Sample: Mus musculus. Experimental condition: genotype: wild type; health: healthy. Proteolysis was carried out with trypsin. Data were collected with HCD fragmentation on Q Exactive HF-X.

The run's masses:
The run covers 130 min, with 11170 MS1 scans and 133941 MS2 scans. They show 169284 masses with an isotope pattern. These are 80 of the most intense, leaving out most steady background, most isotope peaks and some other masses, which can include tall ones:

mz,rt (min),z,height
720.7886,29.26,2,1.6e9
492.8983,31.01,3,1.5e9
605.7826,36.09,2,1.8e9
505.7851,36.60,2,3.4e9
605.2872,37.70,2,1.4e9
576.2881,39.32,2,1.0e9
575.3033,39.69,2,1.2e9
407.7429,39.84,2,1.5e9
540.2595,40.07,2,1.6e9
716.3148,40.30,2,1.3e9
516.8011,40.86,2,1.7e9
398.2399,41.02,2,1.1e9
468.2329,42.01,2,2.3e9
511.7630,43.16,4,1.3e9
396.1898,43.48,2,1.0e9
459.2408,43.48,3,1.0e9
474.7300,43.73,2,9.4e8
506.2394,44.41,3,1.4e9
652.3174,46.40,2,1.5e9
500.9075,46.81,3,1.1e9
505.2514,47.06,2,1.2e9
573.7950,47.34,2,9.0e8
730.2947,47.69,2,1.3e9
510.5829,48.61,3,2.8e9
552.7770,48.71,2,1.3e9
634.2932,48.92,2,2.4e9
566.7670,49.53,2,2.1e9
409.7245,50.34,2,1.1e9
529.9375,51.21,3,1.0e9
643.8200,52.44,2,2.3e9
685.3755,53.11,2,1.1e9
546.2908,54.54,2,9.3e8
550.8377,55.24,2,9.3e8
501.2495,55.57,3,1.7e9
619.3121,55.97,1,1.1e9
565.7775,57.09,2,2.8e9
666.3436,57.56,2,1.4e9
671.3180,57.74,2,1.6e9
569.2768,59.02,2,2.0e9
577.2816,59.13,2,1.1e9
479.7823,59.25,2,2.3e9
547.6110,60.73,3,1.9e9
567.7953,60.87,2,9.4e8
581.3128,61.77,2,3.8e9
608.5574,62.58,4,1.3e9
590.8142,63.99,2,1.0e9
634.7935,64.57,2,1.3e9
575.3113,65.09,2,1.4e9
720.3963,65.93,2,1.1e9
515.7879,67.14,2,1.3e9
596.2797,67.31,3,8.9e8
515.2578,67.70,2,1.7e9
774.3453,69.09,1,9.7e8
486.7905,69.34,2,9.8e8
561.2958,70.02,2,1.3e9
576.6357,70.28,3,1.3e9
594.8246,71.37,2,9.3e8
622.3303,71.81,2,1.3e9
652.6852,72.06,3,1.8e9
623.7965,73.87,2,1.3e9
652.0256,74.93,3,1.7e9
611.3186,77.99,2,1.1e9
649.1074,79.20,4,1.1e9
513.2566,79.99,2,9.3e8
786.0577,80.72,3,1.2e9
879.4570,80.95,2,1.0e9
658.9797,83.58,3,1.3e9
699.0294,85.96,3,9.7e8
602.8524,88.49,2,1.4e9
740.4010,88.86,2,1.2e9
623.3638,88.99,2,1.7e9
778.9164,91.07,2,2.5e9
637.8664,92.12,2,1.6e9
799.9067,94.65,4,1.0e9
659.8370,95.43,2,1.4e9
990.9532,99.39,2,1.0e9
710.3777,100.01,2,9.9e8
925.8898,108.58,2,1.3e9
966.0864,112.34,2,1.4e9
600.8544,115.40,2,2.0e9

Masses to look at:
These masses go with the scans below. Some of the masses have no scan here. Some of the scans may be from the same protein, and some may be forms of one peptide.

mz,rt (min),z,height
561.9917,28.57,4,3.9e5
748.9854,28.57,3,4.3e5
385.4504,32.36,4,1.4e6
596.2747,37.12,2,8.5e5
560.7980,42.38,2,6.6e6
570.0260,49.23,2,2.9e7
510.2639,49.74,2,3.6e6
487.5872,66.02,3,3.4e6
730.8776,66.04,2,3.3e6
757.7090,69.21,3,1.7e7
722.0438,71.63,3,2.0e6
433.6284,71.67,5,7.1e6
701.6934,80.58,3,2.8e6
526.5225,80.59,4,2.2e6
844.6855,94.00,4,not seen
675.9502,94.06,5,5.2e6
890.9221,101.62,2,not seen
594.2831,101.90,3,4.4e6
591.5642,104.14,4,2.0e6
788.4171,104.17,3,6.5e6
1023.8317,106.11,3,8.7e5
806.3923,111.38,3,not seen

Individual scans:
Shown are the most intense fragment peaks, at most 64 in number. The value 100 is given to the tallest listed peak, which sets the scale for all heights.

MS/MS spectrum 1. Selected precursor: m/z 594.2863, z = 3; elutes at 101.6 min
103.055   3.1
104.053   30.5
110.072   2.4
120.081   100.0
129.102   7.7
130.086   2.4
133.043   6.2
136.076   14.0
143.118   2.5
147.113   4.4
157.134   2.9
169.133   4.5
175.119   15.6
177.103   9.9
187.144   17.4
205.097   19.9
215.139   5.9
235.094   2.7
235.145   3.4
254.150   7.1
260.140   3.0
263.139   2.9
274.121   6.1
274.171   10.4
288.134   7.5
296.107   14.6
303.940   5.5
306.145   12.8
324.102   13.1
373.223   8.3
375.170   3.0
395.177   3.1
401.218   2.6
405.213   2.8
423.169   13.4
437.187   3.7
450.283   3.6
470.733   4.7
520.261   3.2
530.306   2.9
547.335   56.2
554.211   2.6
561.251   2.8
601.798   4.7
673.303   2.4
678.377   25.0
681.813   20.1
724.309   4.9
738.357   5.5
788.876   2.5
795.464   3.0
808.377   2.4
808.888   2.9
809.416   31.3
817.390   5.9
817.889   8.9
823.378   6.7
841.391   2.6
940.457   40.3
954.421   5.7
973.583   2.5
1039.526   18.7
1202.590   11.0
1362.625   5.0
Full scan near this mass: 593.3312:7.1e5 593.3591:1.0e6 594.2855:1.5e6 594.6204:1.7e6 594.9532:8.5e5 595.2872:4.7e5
Matched peaks: y1 +R = 175.119 | y3 +FK = 450.283 | y4 +P = 547.335 | y4(2+) = 274.171 | y5 +M = 678.377 | y6 +M = 809.416 | y6(2+) = 405.213 | y7 +M = 940.457 | y7(2+) = 470.733 | y8 +V = 1039.526 | y8(2+) = 520.261 | y9 +Y = 1202.590 | y9(2+) = 601.798 | y10 +C[Carbamidomethyl] = 1362.625 | y10(2+) = 681.813 | y11(2+) +I = 738.357 | y12(2+) +T = 788.876 | y13(2+) +G = 817.390 | b2 +FG = 205.097 | b3 +T = 306.145 | b7 = 841.391 | y4-NH3 = 530.306 | y10-NH3(2+) = 673.303 | y13-H2O(2+) = 808.377 | b3-H2O = 288.134 | b4-H2O = 401.218 | b5-H2O = 561.251 | b6-H2O = 724.309 | b7-H2O = 823.378 | b8-H2O = 954.421 | a2 = 177.103 | internal TI-CO = 187.144 | internal TI = 215.139 | internal YV-CO = 235.145 | internal YV = 263.139 | internal IC[Carbamidomethyl] = 274.121 | internal C[Carbamidomethyl]Y-CO = 296.107 | internal C[Carbamidomethyl]Y = 324.102 | internal PFK = 373.223 | internal TIC[Carbamidomethyl] = 375.170 | internal C[Carbamidomethyl]YV = 423.169 | internal IC[Carbamidomethyl]Y = 437.187 | internal C[Carbamidomethyl]YVM = 554.211 | M immonium = 104.053 | F immonium = 120.081 | C(cam) immonium = 133.043 | Y immonium = 136.076 | y13(2+) M+1 = 817.889
Likeliest peptide: FGTIC[Carbamidomethyl]YVMMMPFKR (0.99)
From: Heterogeneous nuclear ribonucleoprotein L-like (Hnrnpll, Q921F4)

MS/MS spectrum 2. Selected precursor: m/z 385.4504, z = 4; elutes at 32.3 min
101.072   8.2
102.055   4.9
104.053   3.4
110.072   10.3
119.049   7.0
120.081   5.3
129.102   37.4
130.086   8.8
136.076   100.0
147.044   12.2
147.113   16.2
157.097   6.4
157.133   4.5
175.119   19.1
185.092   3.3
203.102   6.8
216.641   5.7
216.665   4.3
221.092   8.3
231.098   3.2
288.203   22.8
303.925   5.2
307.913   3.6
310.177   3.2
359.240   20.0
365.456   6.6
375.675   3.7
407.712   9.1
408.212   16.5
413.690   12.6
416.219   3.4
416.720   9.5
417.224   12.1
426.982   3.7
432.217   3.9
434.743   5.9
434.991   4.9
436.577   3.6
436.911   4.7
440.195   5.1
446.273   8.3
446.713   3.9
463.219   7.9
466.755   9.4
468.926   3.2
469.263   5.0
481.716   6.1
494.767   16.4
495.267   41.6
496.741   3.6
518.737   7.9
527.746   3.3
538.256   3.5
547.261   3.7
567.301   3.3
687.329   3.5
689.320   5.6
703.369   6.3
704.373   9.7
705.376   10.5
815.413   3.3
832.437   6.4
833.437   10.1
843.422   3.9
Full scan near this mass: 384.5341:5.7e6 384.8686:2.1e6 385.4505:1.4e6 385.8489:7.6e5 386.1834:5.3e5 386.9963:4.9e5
Matched peaks: y1 +R = 175.119 | y2 +I = 288.203 | y3 +A = 359.240 | y4 +S = 446.273 | b7(2+) = 432.217 | b8(2+) +E = 496.741 | b9(2+) +T = 547.261 | y8-NH3(2+) = 463.219 | y9-NH3(2+) = 527.746 | b9-H2O(2+) = 538.256 | E immonium = 102.055 | H immonium = 110.072
Likeliest peptide: LPKEEHEETSAIR (0.99)
From: SEC24 homolog D, COPII coat complex component (Sec24d, Q6NXL1)

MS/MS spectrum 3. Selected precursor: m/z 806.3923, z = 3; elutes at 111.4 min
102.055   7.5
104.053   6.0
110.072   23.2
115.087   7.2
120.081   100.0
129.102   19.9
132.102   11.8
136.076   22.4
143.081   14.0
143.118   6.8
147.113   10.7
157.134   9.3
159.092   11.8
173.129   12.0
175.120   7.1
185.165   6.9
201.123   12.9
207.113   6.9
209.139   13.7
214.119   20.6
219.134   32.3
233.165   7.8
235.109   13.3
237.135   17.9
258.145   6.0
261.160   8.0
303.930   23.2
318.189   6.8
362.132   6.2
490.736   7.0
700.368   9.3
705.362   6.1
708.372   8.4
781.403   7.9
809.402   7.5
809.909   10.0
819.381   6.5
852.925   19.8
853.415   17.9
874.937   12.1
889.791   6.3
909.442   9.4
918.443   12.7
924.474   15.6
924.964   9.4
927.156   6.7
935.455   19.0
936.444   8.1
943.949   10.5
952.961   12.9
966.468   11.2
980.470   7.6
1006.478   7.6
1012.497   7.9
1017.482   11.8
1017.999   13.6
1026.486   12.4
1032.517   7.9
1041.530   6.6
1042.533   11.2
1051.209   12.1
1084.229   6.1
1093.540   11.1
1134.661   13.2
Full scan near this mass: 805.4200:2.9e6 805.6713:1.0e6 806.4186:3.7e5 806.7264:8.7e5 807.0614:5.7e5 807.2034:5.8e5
Matched peaks: y1 +L = 132.102 | y2 +S = 219.134 | b2 +HV = 237.135 | b7 = 809.402 | b9 +NG = 980.470 | b9(2+) = 490.736 | b10 +L = 1093.540 | b16(2+) = 909.442 | b17(2+) +S = 952.961 | b18(2+) +F = 1026.486 | y2-H2O = 201.123 | b3-H2O = 318.189 | b13-NH3(2+) = 705.362 | b17-H2O(2+) = 943.949 | b18-H2O(2+) = 1017.482 | a2 = 209.139 | a7 = 781.403 | E immonium = 102.055 | H immonium = 110.072 | F immonium = 120.081
Likeliest peptide: HVVIAC[Carbamidomethyl]ENGLPVHFDESFFSL (0.90)
From: Angiogenin (Ang, P21570)

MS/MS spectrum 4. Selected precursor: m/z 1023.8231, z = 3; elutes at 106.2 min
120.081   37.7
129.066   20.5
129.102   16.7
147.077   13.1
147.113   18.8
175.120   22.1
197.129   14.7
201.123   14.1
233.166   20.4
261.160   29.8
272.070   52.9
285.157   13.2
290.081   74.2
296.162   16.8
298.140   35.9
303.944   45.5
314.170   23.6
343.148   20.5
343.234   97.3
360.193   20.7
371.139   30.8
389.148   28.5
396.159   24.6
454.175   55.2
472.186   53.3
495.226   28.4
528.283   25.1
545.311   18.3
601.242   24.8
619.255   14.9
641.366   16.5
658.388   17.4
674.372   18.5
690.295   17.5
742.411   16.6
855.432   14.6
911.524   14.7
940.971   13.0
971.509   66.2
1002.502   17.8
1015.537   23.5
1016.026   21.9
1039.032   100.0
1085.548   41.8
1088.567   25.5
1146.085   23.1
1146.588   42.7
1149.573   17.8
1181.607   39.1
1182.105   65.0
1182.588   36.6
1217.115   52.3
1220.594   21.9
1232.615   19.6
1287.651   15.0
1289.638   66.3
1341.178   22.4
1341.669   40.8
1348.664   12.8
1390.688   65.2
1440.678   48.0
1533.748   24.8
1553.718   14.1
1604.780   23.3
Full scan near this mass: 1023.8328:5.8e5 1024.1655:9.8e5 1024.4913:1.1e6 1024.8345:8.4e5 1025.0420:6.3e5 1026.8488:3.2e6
Matched peaks: y1 +R = 175.120 | y7 = 855.432 | y8 +F = 1002.502 | y9 +F = 1149.573 | y10 +A = 1220.594 | y11 +Q = 1348.664 | y13 +GQ = 1533.748 | y14 +A = 1604.780 | y16(2+) +YI = 940.971 | y18(2+) +PV = 1039.032 | y19(2+) +V = 1088.567 | y20(2+) +D = 1146.085 | y21(2+) +A = 1181.607 | y22(2+) +A = 1217.115 | y24(2+) +TF = 1341.178 | b2 +EC[Carbamidomethyl] = 290.081 | b3 +V = 389.148 | b2-H2O = 272.070 | b3-H2O = 371.139 | b4-H2O = 472.186 | b5-H2O = 619.255 | b6-H2O = 690.295 | internal AG = 129.066 | internal VP = 197.129 | internal VT = 201.123 | internal PVY = 360.193 | F immonium = 120.081 | y20(2+) M+1 = 1146.588 | y21(2+) M+1 = 1182.105 | y24(2+) M+1 = 1341.669
Likeliest peptide: EC[Carbamidomethyl]VTFAADVPVYIAGQQAFFNYSTSKR (0.90)
From: Heterogeneous nuclear ribonucleoprotein L-like (Hnrnpll, Q921F4)
Probably mixed in: FLLGNLTGFNPETDSVPVK (2+), giving y1 = 147.113 | b2 = 261.160 | y3 = 343.234 | b5 = 545.311 | y9 = 971.509 | y10 = 1085.548 | y11 = 1232.615 | y12 = 1289.638 | y13 = 1390.688

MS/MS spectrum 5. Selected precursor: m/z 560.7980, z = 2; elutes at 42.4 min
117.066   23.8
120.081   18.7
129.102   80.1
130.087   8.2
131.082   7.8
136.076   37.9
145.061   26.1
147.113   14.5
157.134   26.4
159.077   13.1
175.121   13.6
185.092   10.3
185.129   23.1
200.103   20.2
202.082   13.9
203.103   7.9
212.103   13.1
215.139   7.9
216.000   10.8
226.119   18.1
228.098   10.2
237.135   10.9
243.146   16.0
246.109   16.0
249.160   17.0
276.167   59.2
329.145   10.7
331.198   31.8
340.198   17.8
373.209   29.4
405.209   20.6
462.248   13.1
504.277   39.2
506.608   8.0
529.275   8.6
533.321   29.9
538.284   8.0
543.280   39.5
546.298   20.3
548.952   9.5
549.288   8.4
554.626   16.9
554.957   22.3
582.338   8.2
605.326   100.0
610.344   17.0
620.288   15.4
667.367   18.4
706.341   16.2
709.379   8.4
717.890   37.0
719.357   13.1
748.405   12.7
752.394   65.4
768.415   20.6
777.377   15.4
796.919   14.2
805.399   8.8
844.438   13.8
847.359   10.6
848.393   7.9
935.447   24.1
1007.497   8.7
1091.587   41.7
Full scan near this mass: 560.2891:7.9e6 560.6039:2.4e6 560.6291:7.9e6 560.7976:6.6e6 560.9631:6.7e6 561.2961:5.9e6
Matched peaks: y1 +K = 147.113 | y3 +PE = 373.209 | y7 = 844.438 | y8 +Y = 1007.497 | y1-H2O = 129.102 | y1-NH3 = 130.087 | a2 = 249.160 | Y immonium = 136.076
Likeliest peptide: LYDKIDPEK (0.90)
From: Acyl carrier protein, mitochondrial (Ndufab1, Q9CR21)
Probably mixed in: LASAAYPDPSK (2+), giving b2 = 185.129 | y3 = 331.198 | y5 = 543.280 | y6 = 706.341 | y7 = 777.377 | y9 = 935.447

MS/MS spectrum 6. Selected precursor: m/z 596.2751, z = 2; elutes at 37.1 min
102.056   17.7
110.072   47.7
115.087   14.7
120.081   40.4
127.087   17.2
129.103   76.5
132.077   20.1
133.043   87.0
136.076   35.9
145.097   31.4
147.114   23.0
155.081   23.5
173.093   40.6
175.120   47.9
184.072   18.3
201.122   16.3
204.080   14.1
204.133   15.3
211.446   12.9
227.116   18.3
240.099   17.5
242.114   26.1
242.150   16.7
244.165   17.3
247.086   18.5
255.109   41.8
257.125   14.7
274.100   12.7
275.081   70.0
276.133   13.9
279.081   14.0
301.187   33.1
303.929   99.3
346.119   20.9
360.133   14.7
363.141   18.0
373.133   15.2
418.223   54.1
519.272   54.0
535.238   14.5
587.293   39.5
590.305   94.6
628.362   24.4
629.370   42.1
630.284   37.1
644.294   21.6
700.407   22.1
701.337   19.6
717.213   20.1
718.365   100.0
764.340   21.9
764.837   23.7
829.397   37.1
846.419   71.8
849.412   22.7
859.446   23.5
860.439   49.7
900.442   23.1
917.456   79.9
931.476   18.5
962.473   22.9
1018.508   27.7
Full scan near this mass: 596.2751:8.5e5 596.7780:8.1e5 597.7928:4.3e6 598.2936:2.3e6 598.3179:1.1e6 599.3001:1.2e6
Matched peaks: y1 +R = 175.120 | y3 +GW = 418.223 | y4 +T = 519.272 | y5 +A = 590.305 | y6 +Q = 718.365 | y7 +Q = 846.419 | y8 +A = 917.456 | b3 +GGC[Carbamidomethyl] = 275.081 | b4 +A = 346.119 | y6-NH3 = 701.337 | y7-NH3 = 829.397 | y8-NH3 = 900.442 | a3 = 247.086 | internal C[Carbamidomethyl]AQ = 360.133 | C(cam) immonium = 133.043
Likeliest peptide: GGC[Carbamidomethyl]AQQATGWR (0.90)
From: RNA binding motif protein 6 (Rbm6, S4R1W5)

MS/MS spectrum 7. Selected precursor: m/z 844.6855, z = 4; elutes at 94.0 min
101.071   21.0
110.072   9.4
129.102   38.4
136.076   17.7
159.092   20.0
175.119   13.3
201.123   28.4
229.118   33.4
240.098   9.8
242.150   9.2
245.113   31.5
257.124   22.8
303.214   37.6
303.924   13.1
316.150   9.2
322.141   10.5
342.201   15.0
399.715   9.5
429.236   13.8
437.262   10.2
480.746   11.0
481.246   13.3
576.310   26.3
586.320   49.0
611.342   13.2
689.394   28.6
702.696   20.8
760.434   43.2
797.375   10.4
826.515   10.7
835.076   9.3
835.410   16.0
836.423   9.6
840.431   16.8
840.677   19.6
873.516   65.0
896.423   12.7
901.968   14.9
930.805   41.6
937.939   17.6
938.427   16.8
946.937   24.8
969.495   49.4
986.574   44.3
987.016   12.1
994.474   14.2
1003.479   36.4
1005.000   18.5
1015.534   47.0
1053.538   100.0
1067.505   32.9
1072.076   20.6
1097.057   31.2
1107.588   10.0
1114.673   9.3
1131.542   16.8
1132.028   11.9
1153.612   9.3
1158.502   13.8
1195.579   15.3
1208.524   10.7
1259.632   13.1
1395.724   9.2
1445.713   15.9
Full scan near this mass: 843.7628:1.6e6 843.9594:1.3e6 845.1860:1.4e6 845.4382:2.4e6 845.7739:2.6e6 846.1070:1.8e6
Matched peaks: y1 +R = 175.119 | y2 +K = 303.214 | y5 +SAD = 576.310 | y6 +L = 689.394 | y7 +A = 760.434 | y8 +L = 873.516 | y8(2+) = 437.262 | y24(3+) = 930.805 | b6 = 586.320 | b17(2+) = 946.937 | b18(2+) +I = 1003.479 | b19(2+) +Q = 1067.505 | b20(2+) +Q = 1131.542 | b21(2+) +Q = 1195.579 | b21(3+) = 797.375 | b22(3+) +I = 835.076 | b17-H2O(2+) = 937.939 | b17-NH3(2+) = 938.427 | b18-H2O(2+) = 994.474 | prec-NH3(4+) = 840.431 | internal LS = 201.123 | internal VE = 229.118 | internal IQ = 242.150 | internal QQ = 257.124 | internal VES = 316.150 | Q immonium = 101.071 | H immonium = 110.072 | W immonium = 159.092 | b22(3+) M+1 = 835.410 | prec-NH3(4+) M+1 = 840.677
Likeliest peptide: KSEAAVPPWVESHDEETIQQQILALSADKR (0.90)
From: Synapse-associated protein 1 (Syap1, Q9D5V6)

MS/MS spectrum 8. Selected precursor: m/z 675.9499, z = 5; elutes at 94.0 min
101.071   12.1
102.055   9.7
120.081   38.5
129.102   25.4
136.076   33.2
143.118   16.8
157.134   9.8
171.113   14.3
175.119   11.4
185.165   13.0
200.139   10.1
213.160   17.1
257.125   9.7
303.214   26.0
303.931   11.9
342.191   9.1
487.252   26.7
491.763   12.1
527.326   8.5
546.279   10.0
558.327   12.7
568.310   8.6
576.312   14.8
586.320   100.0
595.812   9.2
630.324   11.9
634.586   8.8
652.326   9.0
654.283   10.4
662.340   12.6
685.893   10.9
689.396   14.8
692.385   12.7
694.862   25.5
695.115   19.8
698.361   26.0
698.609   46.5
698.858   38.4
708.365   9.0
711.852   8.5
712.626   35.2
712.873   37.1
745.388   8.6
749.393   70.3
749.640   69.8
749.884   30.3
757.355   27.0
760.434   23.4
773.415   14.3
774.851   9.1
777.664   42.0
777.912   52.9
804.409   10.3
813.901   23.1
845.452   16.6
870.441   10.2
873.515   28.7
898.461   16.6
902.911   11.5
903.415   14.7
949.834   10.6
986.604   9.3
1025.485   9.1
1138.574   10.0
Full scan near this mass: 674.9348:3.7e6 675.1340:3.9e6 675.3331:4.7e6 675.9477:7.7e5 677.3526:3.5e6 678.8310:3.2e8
Same neutral mass as scan 7, in a different charge state and at about the same time. The peaks in common include that scan's b6, y1, y2, y5, y6, y7 and y8.
Matched peaks: y1 +R = 175.119 | y2 +K = 303.214 | y5 +SAD = 576.312 | y6 +L = 689.396 | y7 +A = 760.434 | y8 +L = 873.515 | y9 +I = 986.604 | y12(2+) +QQQ = 685.893 | y23(3+) = 898.461 | b5 = 487.252 | b6 +V = 586.320 | b7(2+) +P = 342.191 | b6-H2O = 568.310 | a6 = 558.327 | Q immonium = 101.071 | E immonium = 102.055
Likeliest peptide: KSEAAVPPWVESHDEETIQQQILALSADKR (0.90)
From: Synapse-associated protein 1 (Syap1, Q9D5V6)

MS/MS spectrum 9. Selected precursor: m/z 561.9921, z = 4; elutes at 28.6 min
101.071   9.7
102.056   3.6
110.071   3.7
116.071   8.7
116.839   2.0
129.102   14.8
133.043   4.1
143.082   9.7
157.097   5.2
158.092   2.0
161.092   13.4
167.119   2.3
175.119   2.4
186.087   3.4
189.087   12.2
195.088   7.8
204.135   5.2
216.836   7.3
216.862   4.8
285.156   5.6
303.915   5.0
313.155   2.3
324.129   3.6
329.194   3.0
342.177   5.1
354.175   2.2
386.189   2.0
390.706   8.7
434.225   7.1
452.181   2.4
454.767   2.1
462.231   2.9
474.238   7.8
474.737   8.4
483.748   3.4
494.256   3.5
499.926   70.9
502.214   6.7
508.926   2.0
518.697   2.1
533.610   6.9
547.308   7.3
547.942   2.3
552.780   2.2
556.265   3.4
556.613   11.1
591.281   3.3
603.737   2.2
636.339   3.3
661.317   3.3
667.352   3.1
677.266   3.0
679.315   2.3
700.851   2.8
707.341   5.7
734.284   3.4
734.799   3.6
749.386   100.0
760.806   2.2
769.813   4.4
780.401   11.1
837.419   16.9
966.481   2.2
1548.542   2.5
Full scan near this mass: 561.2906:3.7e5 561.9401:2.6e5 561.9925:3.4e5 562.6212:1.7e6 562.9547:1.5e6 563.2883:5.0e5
Matched peaks: y2 +GK = 204.135 | y4 +TE = 434.225 | y5 +L = 547.308 | y6 +C[Carbamidomethyl] = 707.341 | y6(2+) = 354.175 | b2 +GH = 195.088 | b3 +E = 324.129 | b13(2+) = 677.266 | b14(2+) +N = 734.284 | b15(2+) +A = 769.813 | y1-H2O = 129.102 | b12-H2O(2+) = 603.737 | b15-H2O(2+) = 760.806 | E immonium = 102.056 | H immonium = 110.071 | C(cam) immonium = 133.043
Likeliest peptide: GHETSGNTDHSTENAC[Carbamidomethyl]LTEGK (0.90)
From: Tectonin beta-propeller repeat-containing protein 1 (Tecpr1, Q80VP0)

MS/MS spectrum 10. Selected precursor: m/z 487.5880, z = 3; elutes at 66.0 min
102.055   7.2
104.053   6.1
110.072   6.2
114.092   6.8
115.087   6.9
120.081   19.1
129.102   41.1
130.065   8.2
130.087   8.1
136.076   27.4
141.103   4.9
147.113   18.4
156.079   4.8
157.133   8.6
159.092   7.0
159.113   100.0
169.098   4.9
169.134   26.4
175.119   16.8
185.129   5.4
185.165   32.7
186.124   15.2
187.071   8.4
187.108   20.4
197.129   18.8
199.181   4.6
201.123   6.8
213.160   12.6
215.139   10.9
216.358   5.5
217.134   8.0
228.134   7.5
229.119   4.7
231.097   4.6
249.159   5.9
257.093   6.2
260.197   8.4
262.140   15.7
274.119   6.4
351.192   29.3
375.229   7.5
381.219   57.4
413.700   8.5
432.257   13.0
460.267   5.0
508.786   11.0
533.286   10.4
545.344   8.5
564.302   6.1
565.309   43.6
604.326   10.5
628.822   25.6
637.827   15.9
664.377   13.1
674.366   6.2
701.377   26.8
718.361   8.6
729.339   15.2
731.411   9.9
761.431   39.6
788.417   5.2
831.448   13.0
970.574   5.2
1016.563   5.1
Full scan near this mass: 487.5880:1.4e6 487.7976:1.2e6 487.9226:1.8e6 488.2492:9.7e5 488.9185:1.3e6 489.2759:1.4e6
Matched peaks: y1 +K = 147.113 | y2 +D = 262.140 | y3 +L = 375.229 | y6 +DDI = 718.361 | y7 +I = 831.448 | y9 +GK = 1016.563 | y9(2+) = 508.786 | y11(2+) +EE = 637.827 | b2 +SV = 187.108 | y1-H2O = 129.102 | y1-NH3 = 130.087 | y10-H2O(2+) = 564.302 | y11-H2O(2+) = 628.822 | b2-H2O = 169.098 | a2 = 159.113 | E immonium = 102.055
Likeliest peptide: SVEEGKIDDILDK (0.99)
From: Synapse-associated protein 1 (Syap1, Q9D5V6)

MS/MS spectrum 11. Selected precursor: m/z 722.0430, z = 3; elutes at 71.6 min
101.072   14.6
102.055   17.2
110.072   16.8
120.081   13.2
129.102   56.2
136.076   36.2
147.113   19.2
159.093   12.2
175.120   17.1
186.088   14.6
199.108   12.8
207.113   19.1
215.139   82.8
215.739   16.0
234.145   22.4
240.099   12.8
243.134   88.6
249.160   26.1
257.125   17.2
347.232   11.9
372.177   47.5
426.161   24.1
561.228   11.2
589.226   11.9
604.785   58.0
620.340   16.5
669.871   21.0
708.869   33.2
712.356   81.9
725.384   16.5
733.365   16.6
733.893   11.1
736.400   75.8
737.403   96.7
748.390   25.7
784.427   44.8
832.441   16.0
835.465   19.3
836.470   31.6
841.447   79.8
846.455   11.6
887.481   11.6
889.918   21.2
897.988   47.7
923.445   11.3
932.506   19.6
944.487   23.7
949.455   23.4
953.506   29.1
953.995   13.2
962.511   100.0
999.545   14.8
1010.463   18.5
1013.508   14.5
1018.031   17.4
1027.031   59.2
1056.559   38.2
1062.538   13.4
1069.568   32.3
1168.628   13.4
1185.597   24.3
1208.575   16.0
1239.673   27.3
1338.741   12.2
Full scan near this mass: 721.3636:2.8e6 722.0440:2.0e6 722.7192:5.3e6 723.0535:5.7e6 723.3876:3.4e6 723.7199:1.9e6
Matched peaks: y1 +K = 147.113 | y8 = 949.455 | y9 +L = 1062.538 | y12(2+) +PEK = 708.869 | y16(2+) = 944.487 | b6 = 748.390 | y1-H2O = 129.102 | a2 = 249.160 | E immonium = 102.055 | H immonium = 110.072 | F immonium = 120.081 | Y immonium = 136.076
Likeliest peptide: LYDKIDPEKLSVNSHFMK (0.90)
From: Acyl carrier protein, mitochondrial (Ndufab1, Q9CR21)
Probably mixed in: IEELNTQVAVHSEQIQISK (3+), giving y2 = 234.145 | b2 = 243.134 | y3 = 347.232 | b3 = 372.177 | y8 = 932.506 | y9 = 1069.568 | y10 = 1168.628 | y11 = 1239.673 | y12 = 1338.741

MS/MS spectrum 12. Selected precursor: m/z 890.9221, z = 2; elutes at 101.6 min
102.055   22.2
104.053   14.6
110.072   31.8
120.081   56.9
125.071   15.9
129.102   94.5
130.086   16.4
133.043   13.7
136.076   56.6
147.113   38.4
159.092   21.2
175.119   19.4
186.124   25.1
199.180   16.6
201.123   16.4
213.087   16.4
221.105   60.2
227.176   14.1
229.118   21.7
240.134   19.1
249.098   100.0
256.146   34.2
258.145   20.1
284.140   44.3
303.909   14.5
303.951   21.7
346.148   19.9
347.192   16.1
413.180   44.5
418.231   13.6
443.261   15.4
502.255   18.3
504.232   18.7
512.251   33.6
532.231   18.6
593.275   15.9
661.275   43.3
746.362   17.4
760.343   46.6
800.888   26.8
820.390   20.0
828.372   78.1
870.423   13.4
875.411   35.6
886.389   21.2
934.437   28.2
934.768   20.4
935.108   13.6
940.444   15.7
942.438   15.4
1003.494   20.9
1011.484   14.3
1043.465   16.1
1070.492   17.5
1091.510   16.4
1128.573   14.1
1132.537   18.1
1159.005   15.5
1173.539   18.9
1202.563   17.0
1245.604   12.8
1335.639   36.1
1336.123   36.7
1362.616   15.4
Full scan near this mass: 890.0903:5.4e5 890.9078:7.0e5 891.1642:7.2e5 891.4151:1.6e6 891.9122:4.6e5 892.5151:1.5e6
Same neutral mass as scan 1, in a different charge state and at about the same time. The peaks in common include scan 1's y1, y7 and y10.
Matched peaks: y1 +R = 175.119 | y7 = 940.444 | y10 +C[Carbamidomethyl]YV = 1362.616 | y9-NH3(2+) = 593.275 | M immonium = 104.053 | F immonium = 120.081 | C(cam) immonium = 133.043 | Y immonium = 136.076
Likeliest peptide: FGTIC[Carbamidomethyl]YVMMMPFKR (0.55)
From: Heterogeneous nuclear ribonucleoprotein L-like (Hnrnpll, Q921F4), if the peptide is right

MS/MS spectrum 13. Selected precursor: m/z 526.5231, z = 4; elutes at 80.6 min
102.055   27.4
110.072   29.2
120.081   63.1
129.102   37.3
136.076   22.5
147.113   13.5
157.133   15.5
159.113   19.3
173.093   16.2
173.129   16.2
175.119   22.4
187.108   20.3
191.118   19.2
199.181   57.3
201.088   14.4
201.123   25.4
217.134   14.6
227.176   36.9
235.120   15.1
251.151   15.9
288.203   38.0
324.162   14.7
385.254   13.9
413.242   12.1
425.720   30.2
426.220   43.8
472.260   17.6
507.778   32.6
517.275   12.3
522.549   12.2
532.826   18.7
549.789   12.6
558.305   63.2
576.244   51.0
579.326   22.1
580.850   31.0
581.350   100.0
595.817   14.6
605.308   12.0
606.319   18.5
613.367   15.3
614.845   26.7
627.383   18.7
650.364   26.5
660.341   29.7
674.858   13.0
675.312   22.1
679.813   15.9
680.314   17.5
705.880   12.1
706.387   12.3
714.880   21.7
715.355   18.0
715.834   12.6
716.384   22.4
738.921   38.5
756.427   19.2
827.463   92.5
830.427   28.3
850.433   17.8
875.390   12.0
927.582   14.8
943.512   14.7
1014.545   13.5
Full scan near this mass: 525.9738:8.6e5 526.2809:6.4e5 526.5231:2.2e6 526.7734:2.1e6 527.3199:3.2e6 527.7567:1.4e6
Matched peaks: y1 +R = 175.119 | y2 +I = 288.203 | y4 +YQ = 579.326 | y5 +H = 716.384 | y6 +N = 830.427 | y7 +L = 943.512 | y7(2+) = 472.260 | y8 +A = 1014.545 | y8(2+) = 507.778 | y9(2+) +T = 558.305 | y10(2+) +L = 614.845 | y11(2+) +A = 650.364 | y12(2+) +E = 714.880 | b5 = 576.244 | b6 +V = 675.312 | b8 +EA = 875.390 | y9-NH3(2+) = 549.789 | y12-H2O(2+) = 705.880 | internal VEAL = 413.242 | E immonium = 102.055 | H immonium = 110.072 | Y immonium = 136.076 | y12-H2O(2+) M+1 = 706.387
Likeliest peptide: C[Carbamidomethyl]KTDAVEALTALNHYQIR (0.99)
From: Heterogeneous nuclear ribonucleoprotein L-like (Hnrnpll, Q921F4)
Probably mixed in: LLAEELPLR (2+), giving b2 = 227.176 | y3 = 385.254 | y5 = 627.383 | y6 = 756.427 | y7 = 827.463

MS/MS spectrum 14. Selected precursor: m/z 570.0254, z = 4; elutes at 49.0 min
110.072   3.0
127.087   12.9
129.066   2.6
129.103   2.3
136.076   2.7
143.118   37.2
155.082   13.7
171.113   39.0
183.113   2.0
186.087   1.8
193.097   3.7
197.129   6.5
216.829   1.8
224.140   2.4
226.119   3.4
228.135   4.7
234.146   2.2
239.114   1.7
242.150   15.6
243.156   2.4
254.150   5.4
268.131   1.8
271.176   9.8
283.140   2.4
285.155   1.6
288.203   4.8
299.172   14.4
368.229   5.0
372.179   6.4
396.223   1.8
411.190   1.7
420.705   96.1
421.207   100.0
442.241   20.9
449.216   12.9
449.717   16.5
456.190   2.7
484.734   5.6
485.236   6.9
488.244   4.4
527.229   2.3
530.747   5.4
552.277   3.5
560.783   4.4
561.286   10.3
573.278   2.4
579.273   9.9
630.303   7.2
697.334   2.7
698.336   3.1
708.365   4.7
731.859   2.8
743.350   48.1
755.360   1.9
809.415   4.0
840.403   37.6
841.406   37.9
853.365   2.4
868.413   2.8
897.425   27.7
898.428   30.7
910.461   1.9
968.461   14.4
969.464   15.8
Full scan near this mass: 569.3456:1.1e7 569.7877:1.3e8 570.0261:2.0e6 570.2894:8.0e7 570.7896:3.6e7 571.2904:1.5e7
Matched peaks: -
Likeliest peptide: unassigned

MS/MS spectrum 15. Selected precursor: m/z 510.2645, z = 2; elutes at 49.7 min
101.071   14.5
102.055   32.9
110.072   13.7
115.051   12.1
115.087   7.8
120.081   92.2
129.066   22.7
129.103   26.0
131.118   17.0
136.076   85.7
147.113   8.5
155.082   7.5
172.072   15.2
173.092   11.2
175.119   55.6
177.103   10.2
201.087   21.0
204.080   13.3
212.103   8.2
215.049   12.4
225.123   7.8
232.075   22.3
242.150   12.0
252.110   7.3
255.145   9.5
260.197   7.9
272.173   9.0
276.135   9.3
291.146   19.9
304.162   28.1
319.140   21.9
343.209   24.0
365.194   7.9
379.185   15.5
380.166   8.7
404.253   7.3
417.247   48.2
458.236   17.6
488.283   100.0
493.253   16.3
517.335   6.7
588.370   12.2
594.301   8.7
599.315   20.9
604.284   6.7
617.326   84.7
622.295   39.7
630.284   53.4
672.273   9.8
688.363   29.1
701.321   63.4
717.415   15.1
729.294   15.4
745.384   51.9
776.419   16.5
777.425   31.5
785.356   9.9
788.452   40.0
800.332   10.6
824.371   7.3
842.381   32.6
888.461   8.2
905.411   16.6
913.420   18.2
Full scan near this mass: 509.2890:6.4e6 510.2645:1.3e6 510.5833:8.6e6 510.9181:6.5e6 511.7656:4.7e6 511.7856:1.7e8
Matched peaks: y1 +K = 147.113 | y2 +L = 260.197 | y4 +GS = 404.253 | y5 +L = 517.335 | y6 +A = 588.370 | y7 +E = 717.415 | y8 +A = 788.452 | b2 +AC[Carbamidomethyl] = 232.075 | y1-H2O = 129.103 | a2 = 204.080 | E immonium = 102.055
Likeliest peptide: AC[Carbamidomethyl]AEALGSLK (0.90)
From: Protein ZNRD2 (Znrd2, P56873)

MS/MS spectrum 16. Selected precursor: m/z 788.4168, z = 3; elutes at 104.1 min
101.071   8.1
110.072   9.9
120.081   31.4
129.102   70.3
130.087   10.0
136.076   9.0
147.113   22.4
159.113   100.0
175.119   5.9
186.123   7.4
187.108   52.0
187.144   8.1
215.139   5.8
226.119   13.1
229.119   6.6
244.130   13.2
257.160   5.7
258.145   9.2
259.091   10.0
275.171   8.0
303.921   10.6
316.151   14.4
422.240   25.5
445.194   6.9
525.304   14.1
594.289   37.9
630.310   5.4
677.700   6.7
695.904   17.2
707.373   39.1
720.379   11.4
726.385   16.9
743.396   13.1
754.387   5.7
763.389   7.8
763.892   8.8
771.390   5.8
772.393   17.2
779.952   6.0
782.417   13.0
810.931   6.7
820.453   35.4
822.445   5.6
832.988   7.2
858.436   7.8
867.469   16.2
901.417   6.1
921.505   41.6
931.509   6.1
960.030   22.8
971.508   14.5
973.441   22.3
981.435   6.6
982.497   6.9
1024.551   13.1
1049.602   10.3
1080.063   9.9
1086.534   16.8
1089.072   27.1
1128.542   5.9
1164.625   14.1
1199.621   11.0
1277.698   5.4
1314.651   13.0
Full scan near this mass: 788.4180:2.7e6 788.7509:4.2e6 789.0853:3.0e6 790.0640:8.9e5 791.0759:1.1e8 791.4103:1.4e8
Against scan 10, this peptide measures about 902.49 Da heavier. The peaks in common include scan 10's b2 and y1. Moved by the same mass, divided by the ion's charge: that scan's y2 to 1164.625 (y10 here), y9(2+) to 960.030 (y17(2+) here), y11(2+) to 1089.072 (y19(2+) here).
Matched peaks: y1 +K = 147.113 | y2 +Q = 275.171 | y3 +F = 422.240 | y5 +GD = 594.289 | y6 +L = 707.373 | y7 +I = 820.453 | y8 +T = 921.505 | y9 +K = 1049.602 | y9(2+) = 525.304 | y10 +D = 1164.625 | y12(2+) +IL = 695.904 | y14(2+) +DD = 810.931 | y15(2+) +I = 867.469 | y16(2+) +K = 931.509 | y17(2+) +G = 960.030 | y18(2+) +E = 1024.551 | y19(2+) +E = 1089.072 | y19(3+) = 726.385 | b2 +SV = 187.108 | b3 +E = 316.151 | b4 +E = 445.194 | b6 +GK = 630.310 | b7 +I = 743.396 | b9 +DD = 973.441 | b10 +I = 1086.534 | b11 +L = 1199.621 | b12 +D = 1314.651 | b14(2+) +KT = 772.393 | b18(2+) = 971.508 | y1-H2O = 129.102 | y1-NH3 = 130.087 | y2-H2O = 257.160 | y2-NH3 = 258.145 | y19-H2O(2+) = 1080.063 | b14-H2O(2+) = 763.389 | b14-NH3(2+) = 763.892 | a2 = 159.113 | prec-H2O(3+) = 782.417 | internal GK = 186.123 | internal TI-CO = 187.144 | internal TI = 215.139 | internal VE = 229.119 | internal DK = 244.130 | internal EE = 259.091 | Q immonium = 101.071 | F immonium = 120.081
Likeliest peptide: SVEEGKIDDILDKTILGDFQK (0.99)
From: Synapse-associated protein 1 (Syap1, Q9D5V6)

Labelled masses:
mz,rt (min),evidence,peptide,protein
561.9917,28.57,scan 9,GHETSGNTDHSTENAC[Carbamidomethyl]LTEGK,Tecpr1
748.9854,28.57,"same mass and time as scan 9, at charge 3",GHETSGNTDHSTENAC[Carbamidomethyl]LTEGK,Tecpr1
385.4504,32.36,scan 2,LPKEEHEETSAIR,Sec24d
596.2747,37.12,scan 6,GGC[Carbamidomethyl]AQQATGWR,Rbm6
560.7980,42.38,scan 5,LYDKIDPEK,Ndufab1
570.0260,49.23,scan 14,not assigned,-
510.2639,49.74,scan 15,AC[Carbamidomethyl]AEALGSLK,Znrd2
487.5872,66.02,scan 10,SVEEGKIDDILDK,Syap1
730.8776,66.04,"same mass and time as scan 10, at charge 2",SVEEGKIDDILDK,Syap1
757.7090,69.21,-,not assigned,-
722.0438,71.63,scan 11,LYDKIDPEKLSVNSHFMK,Ndufab1
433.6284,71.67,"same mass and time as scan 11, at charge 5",LYDKIDPEKLSVNSHFMK,Ndufab1
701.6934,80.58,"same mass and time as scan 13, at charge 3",C[Carbamidomethyl]KTDAVEALTALNHYQIR,Hnrnpll
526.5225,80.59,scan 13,C[Carbamidomethyl]KTDAVEALTALNHYQIR,Hnrnpll
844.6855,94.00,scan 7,KSEAAVPPWVESHDEETIQQQILALSADKR,Syap1
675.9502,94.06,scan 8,KSEAAVPPWVESHDEETIQQQILALSADKR,Syap1
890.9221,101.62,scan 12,FGTIC[Carbamidomethyl]YVMMMPFKR (uncertain),"Hnrnpll, if the peptide is right"
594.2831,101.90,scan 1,FGTIC[Carbamidomethyl]YVMMMPFKR,Hnrnpll
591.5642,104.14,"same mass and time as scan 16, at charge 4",SVEEGKIDDILDKTILGDFQK,Syap1
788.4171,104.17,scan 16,SVEEGKIDDILDKTILGDFQK,Syap1
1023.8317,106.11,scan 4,EC[Carbamidomethyl]VTFAADVPVYIAGQQAFFNYSTSKR,Hnrnpll
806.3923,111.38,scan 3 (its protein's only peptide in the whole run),HVVIAC[Carbamidomethyl]ENGLPVHFDESFFSL,Ang (rests on one peptide)

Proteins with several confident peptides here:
- Scans 1, 4 and 13: 3 peptides of Heterogeneous nuclear ribonucleoprotein L-like (Hnrnpll, Q921F4). These scans cover residues 148-161, 175-201 and 554-571 of its 591 residues. Scan 12 may belong here too.
- Scans 5 and 11: 2 peptides of Acyl carrier protein, mitochondrial (Ndufab1, Q9CR21). These scans cover residues 89-106 of its 156 residues.
- Scans 7, 8, 10 and 16: 3 peptides of Synapse-associated protein 1 (Syap1, Q9D5V6). These scans cover residues 100-120 and 133-162 of its 365 residues.